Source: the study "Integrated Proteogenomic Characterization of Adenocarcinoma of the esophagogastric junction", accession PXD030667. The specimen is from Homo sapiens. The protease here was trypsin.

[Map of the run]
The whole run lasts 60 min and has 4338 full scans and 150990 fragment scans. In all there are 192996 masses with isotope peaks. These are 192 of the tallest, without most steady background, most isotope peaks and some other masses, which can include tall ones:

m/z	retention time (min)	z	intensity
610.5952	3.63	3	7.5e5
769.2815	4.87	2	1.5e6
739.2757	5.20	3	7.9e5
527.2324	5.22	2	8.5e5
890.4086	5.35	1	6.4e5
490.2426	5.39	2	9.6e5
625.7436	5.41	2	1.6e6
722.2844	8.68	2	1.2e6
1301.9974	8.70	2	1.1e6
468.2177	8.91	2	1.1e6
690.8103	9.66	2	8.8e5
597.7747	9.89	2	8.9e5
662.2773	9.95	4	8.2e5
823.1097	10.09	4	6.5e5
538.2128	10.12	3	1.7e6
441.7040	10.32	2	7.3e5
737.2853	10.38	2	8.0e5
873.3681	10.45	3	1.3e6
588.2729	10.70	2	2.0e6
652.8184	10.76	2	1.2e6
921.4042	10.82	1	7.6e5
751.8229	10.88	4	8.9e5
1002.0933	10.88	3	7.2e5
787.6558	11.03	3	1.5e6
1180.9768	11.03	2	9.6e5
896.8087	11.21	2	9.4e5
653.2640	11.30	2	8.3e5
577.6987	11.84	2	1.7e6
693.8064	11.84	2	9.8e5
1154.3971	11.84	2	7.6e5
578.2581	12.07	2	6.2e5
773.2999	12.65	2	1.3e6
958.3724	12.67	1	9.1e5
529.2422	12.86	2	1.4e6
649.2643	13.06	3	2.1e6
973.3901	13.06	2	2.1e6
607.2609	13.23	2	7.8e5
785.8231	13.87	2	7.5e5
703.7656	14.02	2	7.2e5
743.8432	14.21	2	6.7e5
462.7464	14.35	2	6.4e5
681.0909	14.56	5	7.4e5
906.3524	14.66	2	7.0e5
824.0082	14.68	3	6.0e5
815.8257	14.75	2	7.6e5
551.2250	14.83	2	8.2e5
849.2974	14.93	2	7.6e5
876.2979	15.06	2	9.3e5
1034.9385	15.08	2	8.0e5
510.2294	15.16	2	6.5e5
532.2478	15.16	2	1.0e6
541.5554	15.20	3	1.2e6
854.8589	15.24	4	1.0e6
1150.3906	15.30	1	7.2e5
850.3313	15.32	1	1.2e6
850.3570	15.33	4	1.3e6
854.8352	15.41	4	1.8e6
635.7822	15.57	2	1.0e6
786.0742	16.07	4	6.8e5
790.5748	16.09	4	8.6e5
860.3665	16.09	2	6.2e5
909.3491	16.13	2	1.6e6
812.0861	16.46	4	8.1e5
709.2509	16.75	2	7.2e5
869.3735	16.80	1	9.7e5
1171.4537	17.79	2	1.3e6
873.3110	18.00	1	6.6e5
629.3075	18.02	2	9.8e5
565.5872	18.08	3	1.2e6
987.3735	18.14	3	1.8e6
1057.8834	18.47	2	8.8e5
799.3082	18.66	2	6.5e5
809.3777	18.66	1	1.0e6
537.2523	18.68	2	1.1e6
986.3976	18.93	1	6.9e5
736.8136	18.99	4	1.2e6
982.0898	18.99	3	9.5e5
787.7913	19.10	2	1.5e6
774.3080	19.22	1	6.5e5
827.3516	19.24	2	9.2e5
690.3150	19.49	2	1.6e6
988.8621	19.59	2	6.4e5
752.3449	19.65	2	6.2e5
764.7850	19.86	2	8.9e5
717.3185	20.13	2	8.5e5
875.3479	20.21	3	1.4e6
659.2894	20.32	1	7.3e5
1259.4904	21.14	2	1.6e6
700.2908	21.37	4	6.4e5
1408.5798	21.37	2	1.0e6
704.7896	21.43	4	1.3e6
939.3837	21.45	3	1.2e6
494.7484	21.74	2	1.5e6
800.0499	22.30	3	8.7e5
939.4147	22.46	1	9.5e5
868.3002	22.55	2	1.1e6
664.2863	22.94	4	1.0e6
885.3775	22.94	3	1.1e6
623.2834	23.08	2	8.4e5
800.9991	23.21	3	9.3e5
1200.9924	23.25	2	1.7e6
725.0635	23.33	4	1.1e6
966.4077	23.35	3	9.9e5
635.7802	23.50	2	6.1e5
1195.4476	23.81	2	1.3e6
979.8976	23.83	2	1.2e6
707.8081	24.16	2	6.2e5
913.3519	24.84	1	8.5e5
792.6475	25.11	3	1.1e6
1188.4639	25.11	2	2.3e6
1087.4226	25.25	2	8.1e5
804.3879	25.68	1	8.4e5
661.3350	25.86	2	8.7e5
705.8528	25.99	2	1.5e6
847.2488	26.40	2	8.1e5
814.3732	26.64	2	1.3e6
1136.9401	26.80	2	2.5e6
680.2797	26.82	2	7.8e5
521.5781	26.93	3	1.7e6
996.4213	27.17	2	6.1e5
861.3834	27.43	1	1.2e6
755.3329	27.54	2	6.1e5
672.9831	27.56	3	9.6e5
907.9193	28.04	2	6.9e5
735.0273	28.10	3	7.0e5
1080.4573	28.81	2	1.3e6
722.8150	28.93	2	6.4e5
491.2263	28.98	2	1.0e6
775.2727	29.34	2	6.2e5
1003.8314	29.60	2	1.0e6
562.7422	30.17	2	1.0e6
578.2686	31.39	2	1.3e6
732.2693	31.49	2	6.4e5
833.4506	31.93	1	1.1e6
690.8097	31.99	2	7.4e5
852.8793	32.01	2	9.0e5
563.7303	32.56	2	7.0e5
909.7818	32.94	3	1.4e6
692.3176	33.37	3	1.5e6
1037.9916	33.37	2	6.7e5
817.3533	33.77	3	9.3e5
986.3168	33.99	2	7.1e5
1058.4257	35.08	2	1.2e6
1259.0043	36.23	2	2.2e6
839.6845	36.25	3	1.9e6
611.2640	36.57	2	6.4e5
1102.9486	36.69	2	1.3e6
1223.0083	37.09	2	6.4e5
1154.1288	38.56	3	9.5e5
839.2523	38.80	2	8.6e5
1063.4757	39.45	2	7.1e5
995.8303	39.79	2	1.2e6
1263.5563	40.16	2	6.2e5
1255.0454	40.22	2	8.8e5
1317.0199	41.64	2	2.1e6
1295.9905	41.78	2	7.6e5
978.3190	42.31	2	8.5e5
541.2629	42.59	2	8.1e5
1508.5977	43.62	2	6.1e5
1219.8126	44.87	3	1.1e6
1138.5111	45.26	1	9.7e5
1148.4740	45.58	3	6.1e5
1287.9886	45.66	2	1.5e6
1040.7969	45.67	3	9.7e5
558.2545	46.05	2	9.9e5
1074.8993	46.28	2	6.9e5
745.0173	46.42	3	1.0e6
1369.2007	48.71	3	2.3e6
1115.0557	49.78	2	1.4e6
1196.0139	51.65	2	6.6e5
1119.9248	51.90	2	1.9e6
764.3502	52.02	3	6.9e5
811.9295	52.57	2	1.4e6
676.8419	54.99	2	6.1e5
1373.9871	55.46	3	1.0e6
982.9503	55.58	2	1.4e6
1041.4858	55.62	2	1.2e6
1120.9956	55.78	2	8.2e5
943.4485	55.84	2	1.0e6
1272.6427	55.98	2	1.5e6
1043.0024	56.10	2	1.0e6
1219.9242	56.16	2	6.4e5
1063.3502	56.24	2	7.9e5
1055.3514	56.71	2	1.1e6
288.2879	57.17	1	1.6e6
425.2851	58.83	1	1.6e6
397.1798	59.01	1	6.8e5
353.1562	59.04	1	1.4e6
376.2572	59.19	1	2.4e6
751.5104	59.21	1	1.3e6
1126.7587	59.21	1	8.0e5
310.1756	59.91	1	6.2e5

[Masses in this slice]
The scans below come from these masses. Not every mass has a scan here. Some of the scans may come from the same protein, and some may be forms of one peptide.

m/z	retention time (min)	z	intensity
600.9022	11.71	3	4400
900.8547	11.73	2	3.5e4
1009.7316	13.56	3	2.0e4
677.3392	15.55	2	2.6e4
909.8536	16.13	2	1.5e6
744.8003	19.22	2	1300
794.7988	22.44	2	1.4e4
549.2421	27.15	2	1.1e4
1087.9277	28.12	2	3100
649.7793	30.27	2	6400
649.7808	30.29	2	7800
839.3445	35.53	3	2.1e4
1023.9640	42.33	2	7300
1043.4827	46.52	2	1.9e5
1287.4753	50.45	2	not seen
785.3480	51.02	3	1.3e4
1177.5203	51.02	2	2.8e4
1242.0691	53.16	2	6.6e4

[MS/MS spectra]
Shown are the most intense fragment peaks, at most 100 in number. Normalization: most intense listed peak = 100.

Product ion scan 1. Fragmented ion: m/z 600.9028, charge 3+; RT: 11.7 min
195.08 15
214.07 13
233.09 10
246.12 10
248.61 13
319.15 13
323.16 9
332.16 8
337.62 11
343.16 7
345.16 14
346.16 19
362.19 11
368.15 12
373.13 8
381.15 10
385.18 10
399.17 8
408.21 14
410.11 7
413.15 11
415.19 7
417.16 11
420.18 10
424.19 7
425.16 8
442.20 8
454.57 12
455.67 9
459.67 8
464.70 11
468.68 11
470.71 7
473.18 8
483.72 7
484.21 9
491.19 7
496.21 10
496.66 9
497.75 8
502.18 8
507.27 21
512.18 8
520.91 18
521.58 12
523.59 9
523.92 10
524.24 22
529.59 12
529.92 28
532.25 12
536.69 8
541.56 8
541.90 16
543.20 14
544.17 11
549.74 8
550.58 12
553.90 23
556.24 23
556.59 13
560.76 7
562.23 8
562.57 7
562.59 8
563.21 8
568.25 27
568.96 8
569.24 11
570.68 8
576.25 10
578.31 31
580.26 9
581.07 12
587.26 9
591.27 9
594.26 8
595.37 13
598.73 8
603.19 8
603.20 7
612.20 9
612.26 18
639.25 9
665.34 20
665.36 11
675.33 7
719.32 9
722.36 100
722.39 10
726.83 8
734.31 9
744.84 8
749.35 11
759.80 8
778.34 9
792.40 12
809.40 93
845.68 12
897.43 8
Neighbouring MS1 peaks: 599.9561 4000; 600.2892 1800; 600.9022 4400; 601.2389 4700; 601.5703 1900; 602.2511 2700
Ion assignments: y4 408.21; b3 425.16; b4-H3PO4 442.20; b9-H3PO4++ 491.19; b8++ 496.66; y5 507.27; b11-H3PO4++ 563.21; p-H3PO4+++ 568.25; y6 578.31; b12-H3PO4++ 598.73; b11-H2O++ 603.20; b11++ 612.20; y7 665.34; y8 722.36; y9 809.40
Match: TS(ph)RDTS(ph)PSSGSAVSSSK
Confidence in the match: 0.35
Other contenders: T(ph)SRDTS(ph)PSSGSAVSSSK - 0.35; TSRDT(ph)S(ph)PSSGSAVSSSK - 0.10
Same sequence; the site is what is uncertain.

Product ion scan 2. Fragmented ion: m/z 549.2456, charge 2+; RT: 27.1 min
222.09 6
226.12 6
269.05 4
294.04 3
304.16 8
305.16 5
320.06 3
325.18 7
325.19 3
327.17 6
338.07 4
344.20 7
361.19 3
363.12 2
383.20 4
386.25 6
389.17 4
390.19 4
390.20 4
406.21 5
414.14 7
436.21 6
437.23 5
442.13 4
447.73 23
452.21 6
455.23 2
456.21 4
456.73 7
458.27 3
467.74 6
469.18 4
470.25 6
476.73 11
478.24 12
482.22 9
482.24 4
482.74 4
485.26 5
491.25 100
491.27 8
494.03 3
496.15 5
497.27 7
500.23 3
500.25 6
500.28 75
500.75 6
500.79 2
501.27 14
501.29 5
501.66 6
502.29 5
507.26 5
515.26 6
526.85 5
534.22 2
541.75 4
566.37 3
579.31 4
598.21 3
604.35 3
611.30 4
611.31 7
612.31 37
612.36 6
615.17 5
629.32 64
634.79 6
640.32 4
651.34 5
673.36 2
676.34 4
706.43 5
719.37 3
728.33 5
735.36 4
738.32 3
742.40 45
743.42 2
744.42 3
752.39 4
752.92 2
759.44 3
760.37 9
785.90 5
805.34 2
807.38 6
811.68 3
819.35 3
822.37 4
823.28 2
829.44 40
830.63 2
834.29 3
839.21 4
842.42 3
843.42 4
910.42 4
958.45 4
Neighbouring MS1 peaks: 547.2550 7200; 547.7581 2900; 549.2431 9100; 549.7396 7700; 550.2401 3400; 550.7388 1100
Ion assignments: b2 269.05; y2 304.16; b3-H2O 338.07; y7-H2O++ 406.21; y8-H2O++ 456.73; b4 469.18; b5-H3PO4 500.23; p-H3PO4++ 500.25; y4 500.28; p-H3PO4++ iso1 500.75; b5 598.21; y5-H2O 611.31; y5-NH3 612.31; y5 629.32; y6 742.40; y7 829.44
Match: S(ph)TSLEPVER
Confidence in the match: 0.85
Other contenders: ST(ph)SLEPVER - 0.15
Same sequence; the site is what is uncertain.

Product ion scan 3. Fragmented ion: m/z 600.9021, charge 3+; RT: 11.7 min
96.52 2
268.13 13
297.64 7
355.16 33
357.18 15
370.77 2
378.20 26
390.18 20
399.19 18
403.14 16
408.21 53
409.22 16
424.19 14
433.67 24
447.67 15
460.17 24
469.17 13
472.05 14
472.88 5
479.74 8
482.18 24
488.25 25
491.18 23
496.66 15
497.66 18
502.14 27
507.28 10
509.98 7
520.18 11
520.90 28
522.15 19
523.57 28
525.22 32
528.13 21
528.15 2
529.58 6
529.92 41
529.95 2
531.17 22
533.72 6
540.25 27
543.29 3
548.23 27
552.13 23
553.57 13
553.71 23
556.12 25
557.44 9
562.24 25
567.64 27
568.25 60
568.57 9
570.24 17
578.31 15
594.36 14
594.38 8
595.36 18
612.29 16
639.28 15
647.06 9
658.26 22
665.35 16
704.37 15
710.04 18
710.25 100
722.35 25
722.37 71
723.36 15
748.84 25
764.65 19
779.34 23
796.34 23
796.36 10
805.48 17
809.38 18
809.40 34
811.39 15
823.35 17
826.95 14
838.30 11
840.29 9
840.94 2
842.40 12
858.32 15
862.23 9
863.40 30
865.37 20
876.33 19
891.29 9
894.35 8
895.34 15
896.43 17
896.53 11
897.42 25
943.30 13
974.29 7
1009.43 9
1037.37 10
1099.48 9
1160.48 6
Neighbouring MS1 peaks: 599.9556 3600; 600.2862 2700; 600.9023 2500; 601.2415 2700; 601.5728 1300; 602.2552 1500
Ion assignments: y4 408.21; b8-H3PO4++ 447.67; b9-H3PO4++ 491.18; b8++ 496.66; y5 507.28; b9-H2O++ 531.17; p-H3PO4+++ 568.25; y6 578.31; y7 665.35; y8-H2O 704.37; b6-H3PO4 710.25; y8 722.37; y9 809.40; y10 896.43; b8-H2O 974.29; y12 1160.48
Match: T(ph)SRDTS(ph)PSSGSAVSSSK
Confidence in the match: 0.40
Other contenders: TS(ph)RDTS(ph)PSSGSAVSSSK - 0.30; TSRDT(ph)S(ph)PSSGSAVSSSK - 0.20
Same sequence; the site is what is uncertain.

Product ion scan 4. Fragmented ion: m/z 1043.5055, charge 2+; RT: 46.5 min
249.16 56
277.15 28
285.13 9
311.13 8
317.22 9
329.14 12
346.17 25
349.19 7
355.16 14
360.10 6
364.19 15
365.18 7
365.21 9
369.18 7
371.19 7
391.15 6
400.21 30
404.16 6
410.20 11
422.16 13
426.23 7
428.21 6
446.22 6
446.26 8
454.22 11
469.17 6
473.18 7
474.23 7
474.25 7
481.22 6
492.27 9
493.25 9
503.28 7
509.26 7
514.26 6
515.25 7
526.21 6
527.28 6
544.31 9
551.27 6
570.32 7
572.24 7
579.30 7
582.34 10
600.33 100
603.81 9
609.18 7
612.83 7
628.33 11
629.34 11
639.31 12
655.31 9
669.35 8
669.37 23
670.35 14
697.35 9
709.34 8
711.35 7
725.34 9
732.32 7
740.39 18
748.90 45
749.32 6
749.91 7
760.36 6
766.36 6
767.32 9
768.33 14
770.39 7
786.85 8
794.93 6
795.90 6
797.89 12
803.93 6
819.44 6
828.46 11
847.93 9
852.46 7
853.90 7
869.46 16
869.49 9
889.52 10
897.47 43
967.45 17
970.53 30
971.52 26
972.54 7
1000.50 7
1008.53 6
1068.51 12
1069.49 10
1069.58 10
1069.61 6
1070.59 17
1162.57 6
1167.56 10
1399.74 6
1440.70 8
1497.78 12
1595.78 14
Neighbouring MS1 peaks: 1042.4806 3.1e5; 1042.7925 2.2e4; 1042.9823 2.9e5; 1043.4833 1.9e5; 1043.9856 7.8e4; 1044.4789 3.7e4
Ion assignments: a2 249.16; b2 277.15; y3 317.22; PGSS internal 329.14; b3-H2O 346.17; b3 364.19; y4 446.26; PGEAV internal 454.22; TSLS(ph) internal 469.17; b4-H2O 474.23; y5 503.28; y6-H2O 582.34; y6 600.33; y7-H3PO4 669.35; y16-H3PO4++ 748.90; y7-H2O 749.32; y16++ 797.89; y9-H3PO4 869.46; y9 967.45; y10-H3PO4 970.53; b10-H2O 1000.50; y10 1068.51; y11-H3PO4 1069.58; y11 1167.56; y15-H3PO4 1399.74; y14 1440.70
Match: YISQPGSSVVTSLS(ph)PGEAVK
Confidence in the match: 0.98

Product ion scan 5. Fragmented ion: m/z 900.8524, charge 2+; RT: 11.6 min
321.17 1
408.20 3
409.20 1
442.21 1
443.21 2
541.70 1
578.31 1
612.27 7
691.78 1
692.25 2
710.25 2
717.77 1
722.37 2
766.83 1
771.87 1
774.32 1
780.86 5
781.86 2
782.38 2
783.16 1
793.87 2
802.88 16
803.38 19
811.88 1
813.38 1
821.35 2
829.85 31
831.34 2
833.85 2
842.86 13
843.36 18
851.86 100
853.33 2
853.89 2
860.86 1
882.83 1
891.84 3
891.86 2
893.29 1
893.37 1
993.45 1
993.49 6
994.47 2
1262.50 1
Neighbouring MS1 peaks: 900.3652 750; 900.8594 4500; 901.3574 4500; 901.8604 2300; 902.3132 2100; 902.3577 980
Ion assignments: y3 321.17; y4 408.20; b4-H3PO4 442.21; y6 578.31; b14-H3PO4++ 691.78; b6-H3PO4 710.25; y8 722.37; y15++ 766.83; p-H3PO4++ 851.86; p-H2O++ 891.84; y11 993.49
Match: TS(ph)RDTS(ph)PSSGSAVSSSK
Confidence in the match: 0.45
Other contenders: T(ph)SRDTS(ph)PSSGSAVSSSK - 0.30; TS(ph)RDT(ph)SPSSGSAVSSSK - 0.05
Same sequence; the site is what is uncertain.

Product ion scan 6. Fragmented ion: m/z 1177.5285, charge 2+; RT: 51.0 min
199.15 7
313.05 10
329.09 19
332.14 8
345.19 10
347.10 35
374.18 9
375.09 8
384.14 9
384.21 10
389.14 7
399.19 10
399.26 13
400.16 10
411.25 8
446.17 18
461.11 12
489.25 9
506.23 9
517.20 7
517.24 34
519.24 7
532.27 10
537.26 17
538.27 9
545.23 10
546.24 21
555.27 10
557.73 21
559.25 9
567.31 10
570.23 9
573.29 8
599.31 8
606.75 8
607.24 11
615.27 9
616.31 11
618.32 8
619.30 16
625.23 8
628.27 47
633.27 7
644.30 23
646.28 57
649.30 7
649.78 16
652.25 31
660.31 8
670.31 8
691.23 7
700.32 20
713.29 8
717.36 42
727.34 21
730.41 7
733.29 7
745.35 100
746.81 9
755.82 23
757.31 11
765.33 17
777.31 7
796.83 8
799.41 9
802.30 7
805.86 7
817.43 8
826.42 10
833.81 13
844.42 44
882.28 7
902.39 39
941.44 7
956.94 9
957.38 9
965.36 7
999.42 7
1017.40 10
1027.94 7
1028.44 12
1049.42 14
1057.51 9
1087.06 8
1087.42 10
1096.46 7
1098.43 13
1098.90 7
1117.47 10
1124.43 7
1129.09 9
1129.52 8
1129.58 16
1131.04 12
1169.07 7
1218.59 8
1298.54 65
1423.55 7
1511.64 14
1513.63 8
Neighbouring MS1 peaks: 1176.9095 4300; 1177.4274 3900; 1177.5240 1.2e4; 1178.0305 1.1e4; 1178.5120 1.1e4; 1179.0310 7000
Ion assignments: GC(cam)E-H2O internal 329.09; GC(cam)E internal 347.10; C(cam)EV internal 389.14; a5 489.25; b5 517.24; b6-H2O 628.27; b6 646.28; y10++ 649.78; y4 652.25; a7 717.36; b7-H2O 727.34; b7 745.35; y12-H2O++ 746.81; y12++ 755.82; y5 765.33; y13-NH3++ 796.83; b8-H2O 826.42; b8 844.42; y6 902.39; y16++ 999.42; y7 1017.40; y17++ 1027.94; y17++ iso1 1028.44; y8-H2O 1096.46; y10 1298.54
Match: SLVGC(cam)EVVPDPSPDHLY(ph)SFR
Confidence in the match: 0.99

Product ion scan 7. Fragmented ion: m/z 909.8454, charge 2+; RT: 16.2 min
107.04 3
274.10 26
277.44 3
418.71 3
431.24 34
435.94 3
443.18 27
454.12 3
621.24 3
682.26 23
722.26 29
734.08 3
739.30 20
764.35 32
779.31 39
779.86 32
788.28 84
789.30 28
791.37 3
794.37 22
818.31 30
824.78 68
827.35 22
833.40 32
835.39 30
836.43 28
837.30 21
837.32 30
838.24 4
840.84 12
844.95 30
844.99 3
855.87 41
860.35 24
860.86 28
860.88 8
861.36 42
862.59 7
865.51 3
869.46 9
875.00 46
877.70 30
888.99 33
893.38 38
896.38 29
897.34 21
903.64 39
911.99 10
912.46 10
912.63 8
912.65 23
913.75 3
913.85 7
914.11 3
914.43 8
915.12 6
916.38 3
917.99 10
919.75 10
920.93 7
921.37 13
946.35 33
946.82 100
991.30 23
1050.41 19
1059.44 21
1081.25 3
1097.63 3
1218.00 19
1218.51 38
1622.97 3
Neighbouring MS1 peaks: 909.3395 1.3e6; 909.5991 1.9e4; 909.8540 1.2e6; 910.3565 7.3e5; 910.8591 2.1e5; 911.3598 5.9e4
Ion assignments: no ion series assigned
Match: no reliable match

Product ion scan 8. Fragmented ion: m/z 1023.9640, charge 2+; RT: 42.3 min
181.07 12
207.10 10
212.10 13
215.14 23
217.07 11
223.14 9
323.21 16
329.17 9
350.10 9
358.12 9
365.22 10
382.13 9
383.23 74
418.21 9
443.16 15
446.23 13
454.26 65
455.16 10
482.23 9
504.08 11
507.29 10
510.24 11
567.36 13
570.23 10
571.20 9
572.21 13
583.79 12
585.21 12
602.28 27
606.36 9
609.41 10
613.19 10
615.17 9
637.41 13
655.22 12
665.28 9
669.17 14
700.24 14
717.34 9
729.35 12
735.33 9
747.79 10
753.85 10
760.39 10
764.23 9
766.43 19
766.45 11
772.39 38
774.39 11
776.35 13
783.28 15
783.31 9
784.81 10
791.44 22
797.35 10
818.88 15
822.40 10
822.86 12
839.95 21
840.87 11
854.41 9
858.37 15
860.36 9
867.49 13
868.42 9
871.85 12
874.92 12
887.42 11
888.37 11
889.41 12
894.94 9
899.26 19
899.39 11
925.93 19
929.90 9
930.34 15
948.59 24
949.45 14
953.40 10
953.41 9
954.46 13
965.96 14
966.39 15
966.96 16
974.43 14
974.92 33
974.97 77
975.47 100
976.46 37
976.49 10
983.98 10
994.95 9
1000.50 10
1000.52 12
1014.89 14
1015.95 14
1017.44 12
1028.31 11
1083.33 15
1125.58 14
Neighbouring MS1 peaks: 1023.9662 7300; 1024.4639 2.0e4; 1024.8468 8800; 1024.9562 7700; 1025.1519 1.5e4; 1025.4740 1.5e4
Ion assignments: y3 418.21; b3 443.16; b4 572.21; y5 602.28; y13-H2O++ 729.35; y7 772.39; b6 783.31; y8 887.42; b8-H3PO4 949.45; p-H3PO4++ 974.97; p-H3PO4++ iso1 975.47; y9 1000.50
Match: KFS(ph)EPNTYIDGLPSQDR
Confidence in the match: 0.50
Other contenders: KFSEPNT(ph)YIDGLPSQDR - 0.35
Same sequence; the site is what is uncertain.

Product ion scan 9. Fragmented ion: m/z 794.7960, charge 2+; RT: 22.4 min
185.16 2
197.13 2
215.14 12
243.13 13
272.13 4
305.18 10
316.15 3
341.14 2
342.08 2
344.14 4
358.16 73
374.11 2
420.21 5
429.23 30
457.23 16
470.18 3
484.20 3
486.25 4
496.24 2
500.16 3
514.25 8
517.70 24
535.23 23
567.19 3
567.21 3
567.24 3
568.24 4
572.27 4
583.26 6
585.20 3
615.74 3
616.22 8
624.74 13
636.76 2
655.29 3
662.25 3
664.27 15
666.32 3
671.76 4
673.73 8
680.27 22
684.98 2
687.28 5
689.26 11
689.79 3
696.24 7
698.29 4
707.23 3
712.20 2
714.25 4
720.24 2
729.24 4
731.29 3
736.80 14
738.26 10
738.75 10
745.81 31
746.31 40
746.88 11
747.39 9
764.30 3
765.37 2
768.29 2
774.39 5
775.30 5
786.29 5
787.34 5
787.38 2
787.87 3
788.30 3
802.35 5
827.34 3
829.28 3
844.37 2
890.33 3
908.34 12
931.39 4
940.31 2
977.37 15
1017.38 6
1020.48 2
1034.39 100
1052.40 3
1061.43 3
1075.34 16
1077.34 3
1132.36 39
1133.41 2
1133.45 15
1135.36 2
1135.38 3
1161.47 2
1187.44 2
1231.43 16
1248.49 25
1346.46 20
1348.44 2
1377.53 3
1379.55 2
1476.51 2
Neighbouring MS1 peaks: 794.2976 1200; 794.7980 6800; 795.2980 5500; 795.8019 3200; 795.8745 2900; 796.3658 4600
Ion assignments: no ion series assigned
Match: no confident match

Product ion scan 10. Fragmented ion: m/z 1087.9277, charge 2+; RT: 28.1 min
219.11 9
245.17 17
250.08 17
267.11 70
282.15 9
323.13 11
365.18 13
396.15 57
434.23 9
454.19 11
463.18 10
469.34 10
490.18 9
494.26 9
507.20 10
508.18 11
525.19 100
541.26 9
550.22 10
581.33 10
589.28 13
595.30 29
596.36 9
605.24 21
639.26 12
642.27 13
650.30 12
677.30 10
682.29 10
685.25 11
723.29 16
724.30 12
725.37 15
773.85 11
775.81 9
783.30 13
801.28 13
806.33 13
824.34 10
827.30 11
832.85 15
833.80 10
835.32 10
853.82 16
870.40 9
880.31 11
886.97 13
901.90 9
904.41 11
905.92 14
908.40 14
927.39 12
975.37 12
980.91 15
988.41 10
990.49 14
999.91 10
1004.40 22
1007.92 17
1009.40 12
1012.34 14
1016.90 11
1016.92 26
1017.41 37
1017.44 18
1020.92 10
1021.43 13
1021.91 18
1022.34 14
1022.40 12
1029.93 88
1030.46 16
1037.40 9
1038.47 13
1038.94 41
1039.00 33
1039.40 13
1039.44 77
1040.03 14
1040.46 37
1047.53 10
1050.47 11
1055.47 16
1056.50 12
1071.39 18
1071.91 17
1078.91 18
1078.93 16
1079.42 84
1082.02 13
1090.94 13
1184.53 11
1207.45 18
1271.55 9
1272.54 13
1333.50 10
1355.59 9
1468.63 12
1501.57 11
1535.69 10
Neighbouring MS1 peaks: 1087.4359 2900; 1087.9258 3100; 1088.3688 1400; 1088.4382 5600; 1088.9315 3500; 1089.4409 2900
Ion assignments: b2 267.11; b3 396.15; y4 494.26; b4 525.19; y5 595.30; b6 723.29; b7-H2O 806.33; b7 824.34; b9-H3PO4 1022.40; p-H3PO4++ 1038.94; p-H3PO4++ iso1 1039.44; y9 1055.47; p-H2O++ 1078.91; p-NH3++ 1079.42; y10 1184.53; y11-H2O 1333.50
Match: EHEEPTTS(ph)EMAEETYSPK
Confidence in the match: 0.85
Other contenders: EHEEPTT(ph)SEMAEETYSPK - 0.10
Same sequence; the site is what is uncertain.

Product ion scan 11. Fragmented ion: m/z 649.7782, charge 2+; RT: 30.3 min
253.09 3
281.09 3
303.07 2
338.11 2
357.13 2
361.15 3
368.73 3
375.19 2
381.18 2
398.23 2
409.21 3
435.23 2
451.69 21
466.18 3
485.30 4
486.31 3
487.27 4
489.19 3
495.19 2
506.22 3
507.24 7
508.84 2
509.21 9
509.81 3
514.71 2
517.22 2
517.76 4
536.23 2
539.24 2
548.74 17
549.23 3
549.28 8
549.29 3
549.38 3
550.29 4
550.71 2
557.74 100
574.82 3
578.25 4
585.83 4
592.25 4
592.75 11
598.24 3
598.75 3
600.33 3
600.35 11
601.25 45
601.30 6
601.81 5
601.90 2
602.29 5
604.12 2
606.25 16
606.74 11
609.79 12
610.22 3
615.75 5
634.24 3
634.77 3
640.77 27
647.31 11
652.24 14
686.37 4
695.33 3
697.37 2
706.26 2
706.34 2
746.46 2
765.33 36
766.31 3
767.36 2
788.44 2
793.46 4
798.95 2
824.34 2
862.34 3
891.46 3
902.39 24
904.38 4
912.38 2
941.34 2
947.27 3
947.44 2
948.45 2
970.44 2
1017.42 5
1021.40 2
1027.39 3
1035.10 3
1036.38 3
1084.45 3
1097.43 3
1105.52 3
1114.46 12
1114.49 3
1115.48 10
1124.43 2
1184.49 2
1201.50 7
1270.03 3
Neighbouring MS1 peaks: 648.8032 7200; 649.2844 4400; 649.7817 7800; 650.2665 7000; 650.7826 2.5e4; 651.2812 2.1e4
Against scan 6, the neutral mass is about 1055.50 Da lighter. Shared peaks include scan 6's y4, y5, y6 and y7.
Ion assignments: DH internal 253.09; y3 409.21; y6++ 451.69; b8++ 489.19; y7++ 509.21; y8-H2O++ 548.74; y8-NH3++ 549.23; y8++ 557.74; y9-H2O++ 592.25; y9-NH3++ 592.75; y9++ 601.25; y4-H2O 634.24; p-H2O++ 640.77; b6 647.31; y4 652.24; y5 765.33; y6 902.39; y7 1017.42; y8-NH3 1097.43; y8 1114.46; b9 1124.43; y9-NH3 1184.49; y9 1201.50
Match: PSPDHLY(ph)SFR
Confidence in the match: 0.99

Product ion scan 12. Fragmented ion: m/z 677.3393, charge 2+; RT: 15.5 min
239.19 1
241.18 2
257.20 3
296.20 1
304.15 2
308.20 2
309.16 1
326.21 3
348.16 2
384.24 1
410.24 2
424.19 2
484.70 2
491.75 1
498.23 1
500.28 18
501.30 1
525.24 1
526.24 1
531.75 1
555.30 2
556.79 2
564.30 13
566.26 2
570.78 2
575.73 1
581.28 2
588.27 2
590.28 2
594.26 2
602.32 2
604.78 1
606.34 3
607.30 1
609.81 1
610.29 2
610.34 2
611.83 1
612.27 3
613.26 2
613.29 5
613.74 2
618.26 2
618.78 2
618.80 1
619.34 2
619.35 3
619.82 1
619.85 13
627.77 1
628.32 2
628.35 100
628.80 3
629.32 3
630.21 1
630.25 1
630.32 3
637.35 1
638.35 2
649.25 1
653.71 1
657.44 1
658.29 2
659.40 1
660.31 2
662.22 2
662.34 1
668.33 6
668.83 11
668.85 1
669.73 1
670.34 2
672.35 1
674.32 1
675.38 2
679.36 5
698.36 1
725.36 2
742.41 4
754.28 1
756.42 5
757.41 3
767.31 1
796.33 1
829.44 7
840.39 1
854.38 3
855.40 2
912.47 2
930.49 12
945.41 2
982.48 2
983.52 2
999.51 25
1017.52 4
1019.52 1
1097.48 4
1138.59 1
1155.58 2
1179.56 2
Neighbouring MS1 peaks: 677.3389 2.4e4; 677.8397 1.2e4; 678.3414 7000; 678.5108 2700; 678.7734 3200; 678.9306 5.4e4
Relative to scan 2, this peptide measures about 256.19 Da heavier. Shared peaks include that scan's y4, y5, y6 and y7. Moved by the same mass: scan 2's b2 to 525.24 (b4 here), b4 to 725.36 (b6 here), b5 to 854.38 (b7 here).
Ion assignments: b2-H2O 239.19; b2 257.20; b3-H3PO4 326.21; b3 424.19; y4 500.28; b4 525.24; y10-H3PO4++ 564.30; b10-H2O++ 581.28; b10++ 590.28; b5-H2O 594.26; y10-NH3++ 604.78; b5 612.27; y10++ 613.29; p-H3PO4++ 628.35; y5 629.32; p-H2O++ 668.33; p-NH3++ 668.83; b6 725.36; y6 742.41; b7-H3PO4 756.42; y7 829.44; b7 854.38; y8-H2O 912.47; y8 930.49; y9-H3PO4 999.51; y9 1097.48; b10 1179.56
Match: KKS(ph)TSLEPVER
Confidence in the match: 0.99

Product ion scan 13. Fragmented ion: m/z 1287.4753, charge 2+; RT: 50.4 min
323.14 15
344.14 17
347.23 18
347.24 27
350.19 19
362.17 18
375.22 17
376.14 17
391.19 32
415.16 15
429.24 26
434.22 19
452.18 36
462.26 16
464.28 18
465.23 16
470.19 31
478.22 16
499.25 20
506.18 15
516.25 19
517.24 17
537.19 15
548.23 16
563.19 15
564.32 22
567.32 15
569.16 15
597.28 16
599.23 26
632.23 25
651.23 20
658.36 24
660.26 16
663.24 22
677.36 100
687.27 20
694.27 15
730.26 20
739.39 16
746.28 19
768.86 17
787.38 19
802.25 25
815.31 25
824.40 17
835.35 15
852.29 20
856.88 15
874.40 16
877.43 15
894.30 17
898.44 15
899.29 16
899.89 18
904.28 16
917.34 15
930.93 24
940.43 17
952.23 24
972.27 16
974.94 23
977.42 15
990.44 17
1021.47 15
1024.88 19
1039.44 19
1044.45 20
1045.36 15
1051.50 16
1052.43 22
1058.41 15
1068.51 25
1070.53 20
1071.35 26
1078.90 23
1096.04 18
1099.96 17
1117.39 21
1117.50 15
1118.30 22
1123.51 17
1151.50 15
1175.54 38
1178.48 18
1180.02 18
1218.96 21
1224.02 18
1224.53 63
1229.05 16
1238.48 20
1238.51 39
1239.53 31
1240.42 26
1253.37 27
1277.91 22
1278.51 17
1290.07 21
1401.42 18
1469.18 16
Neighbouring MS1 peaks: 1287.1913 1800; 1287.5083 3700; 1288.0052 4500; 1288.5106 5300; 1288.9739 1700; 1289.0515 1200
Ion assignments: y4 462.26; b5 548.23; y6 677.36; b7 802.25; y7 824.40; y9-NH3 1051.50; y9 1068.51; p-H3PO4++ 1238.48
Match: GVDFESS(ph)EDDDDDPFM(ox)NTSSLR
Confidence in the match: 0.50
Other contenders: GVDFES(ph)SEDDDDDPFM(ox)NTSSLR - 0.40
Same sequence; the site is what is uncertain.

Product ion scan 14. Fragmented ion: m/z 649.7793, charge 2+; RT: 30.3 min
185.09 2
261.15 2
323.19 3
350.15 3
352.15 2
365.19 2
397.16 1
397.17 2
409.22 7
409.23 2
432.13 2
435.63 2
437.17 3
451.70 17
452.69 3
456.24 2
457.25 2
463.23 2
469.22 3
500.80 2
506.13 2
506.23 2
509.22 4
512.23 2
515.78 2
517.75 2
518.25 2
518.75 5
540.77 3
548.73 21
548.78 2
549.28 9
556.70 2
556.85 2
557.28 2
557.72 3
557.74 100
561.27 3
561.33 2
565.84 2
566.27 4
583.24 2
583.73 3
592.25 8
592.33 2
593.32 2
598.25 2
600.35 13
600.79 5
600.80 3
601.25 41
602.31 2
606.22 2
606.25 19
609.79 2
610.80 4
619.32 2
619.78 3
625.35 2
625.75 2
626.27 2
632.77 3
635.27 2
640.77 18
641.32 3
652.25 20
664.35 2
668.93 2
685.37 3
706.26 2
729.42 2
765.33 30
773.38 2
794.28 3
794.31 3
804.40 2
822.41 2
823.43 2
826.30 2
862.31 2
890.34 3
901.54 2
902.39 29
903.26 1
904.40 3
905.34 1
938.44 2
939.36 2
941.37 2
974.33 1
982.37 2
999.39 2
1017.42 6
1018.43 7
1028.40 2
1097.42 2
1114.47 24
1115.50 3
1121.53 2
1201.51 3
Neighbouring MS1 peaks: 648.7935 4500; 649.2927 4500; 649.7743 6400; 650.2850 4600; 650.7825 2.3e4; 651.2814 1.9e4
Same precursor as scan 11 and at about the same time. The peaks in common include that scan's y5, y6, y6++, y7, y8, y8++, y9 and y9++.
Ion assignments: b2 185.09; b4 397.17; y3 409.22; SPDH internal 437.17; y6++ 451.70; PDHL internal 463.23; y8-H2O++ 548.73; y8++ 557.74; y9-H2O++ 592.25; p-H3PO4++ 600.79; y9++ 601.25; p-H2O++ 640.77; y4 652.25; PDHLY(ph) internal 706.26; y5 765.33; b7 890.34; y6 902.39; y7 1017.42; y7 iso1 1018.43; y8 1114.47; y9 1201.51
Match: PSPDHLY(ph)SFR
Confidence in the match: 0.99

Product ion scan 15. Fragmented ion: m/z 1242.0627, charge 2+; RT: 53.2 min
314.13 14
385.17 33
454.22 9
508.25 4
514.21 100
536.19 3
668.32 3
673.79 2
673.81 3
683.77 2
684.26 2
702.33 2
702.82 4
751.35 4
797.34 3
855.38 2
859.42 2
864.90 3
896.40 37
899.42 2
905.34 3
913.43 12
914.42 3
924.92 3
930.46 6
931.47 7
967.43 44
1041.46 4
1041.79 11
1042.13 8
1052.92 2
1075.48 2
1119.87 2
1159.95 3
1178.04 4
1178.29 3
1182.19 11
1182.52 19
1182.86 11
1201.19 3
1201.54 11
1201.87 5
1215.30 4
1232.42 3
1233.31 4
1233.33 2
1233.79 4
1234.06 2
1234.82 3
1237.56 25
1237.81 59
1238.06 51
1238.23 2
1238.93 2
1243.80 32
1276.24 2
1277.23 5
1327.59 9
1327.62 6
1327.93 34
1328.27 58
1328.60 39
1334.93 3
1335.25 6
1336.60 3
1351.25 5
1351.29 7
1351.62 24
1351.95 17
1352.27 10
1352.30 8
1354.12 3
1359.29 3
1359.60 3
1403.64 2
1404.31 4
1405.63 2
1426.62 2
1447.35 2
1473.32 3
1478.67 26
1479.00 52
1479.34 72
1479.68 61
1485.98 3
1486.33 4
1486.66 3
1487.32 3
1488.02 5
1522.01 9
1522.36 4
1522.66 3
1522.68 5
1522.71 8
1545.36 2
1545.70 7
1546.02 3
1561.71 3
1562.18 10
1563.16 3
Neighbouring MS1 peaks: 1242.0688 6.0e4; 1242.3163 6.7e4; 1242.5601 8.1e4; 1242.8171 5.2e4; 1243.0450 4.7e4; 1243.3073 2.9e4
Ion assignments: no ion series assigned
Match: not identified

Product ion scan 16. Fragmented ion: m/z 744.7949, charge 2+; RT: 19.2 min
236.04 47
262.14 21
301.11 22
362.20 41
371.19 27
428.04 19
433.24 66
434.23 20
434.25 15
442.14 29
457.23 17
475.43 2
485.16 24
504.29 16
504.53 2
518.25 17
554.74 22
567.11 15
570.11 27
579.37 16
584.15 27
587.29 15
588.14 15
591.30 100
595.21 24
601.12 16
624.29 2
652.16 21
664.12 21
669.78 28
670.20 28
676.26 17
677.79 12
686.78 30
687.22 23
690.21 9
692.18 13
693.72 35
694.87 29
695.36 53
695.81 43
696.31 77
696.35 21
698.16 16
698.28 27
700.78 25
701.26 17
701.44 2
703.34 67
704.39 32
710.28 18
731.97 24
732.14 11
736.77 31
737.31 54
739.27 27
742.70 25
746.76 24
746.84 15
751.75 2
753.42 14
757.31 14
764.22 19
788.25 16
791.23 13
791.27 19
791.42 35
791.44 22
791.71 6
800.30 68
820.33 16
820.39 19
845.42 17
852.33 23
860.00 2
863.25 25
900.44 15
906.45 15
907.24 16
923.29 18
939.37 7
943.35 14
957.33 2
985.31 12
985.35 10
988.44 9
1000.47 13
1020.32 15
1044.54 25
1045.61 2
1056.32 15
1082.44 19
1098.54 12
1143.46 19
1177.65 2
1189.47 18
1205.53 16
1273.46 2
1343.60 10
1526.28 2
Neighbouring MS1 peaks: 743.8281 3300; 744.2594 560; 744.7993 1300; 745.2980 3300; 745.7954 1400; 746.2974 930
Ion assignments: b3 301.11; y3 362.20; y4 433.24; b5-H3PO4 485.16; y6 591.30; b7-H3PO4 687.22; p-H3PO4++ 695.81; b6 698.16; y7 704.39; y8 791.42; b8-H3PO4 800.30; y9 906.45; b9 985.31; y12-H3PO4 1205.53
Match: ANDS(ph)DDSISAATNK
Confidence in the match: 0.99

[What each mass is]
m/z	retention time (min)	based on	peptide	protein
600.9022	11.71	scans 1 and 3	T(ph)SRDTS(ph)PSSGSAVSSSK (site uncertain)	PPHLN1
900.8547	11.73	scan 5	TS(ph)RDTS(ph)PSSGSAVSSSK (only a guess)	PPHLN1, if the peptide is right
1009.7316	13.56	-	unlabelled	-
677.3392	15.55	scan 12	KKS(ph)TSLEPVER	AFAP1L2
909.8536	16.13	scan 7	unlabelled	-
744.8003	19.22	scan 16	ANDS(ph)DDSISAATNK	MRE11
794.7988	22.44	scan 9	unlabelled	-
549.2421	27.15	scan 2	S(ph)TSLEPVER (site uncertain)	AFAP1L2
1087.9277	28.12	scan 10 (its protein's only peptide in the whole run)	EHEEPTTS(ph)EMAEETYSPK (site uncertain)	IGFBP5 (rests on one peptide)
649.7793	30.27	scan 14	PSPDHLY(ph)SFR	AFAP1L2
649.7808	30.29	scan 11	PSPDHLY(ph)SFR	AFAP1L2
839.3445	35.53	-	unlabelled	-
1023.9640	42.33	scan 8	KFS(ph)EPNTYIDGLPSQDR (site uncertain)	AFAP1L2
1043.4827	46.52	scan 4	YISQPGSSVVTSLS(ph)PGEAVK	MRE11
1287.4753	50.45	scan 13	GVDFESS(ph)EDDDDDPFM(ox)NTSSLR (site uncertain)	MRE11
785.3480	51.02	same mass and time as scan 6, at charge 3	SLVGC(cam)EVVPDPSPDHLY(ph)SFR	AFAP1L2
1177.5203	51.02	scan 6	SLVGC(cam)EVVPDPSPDHLY(ph)SFR	AFAP1L2
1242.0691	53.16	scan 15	unlabelled	-

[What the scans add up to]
- Scans 2, 6, 8, 11, 12 and 14: 5 peptides of Actin filament-associated protein 1-like 2 (AFAP1L2, Q8N4X5). These scans cover residues 342-352, 397-416 and 482-498 of its 818 residues.
- Scans 4, 13 and 16: 3 peptides of Double-strand break repair protein MRE11 (MRE11, P49959). These scans cover residues 262-281, 555-568 and 683-704 of its 708 residues.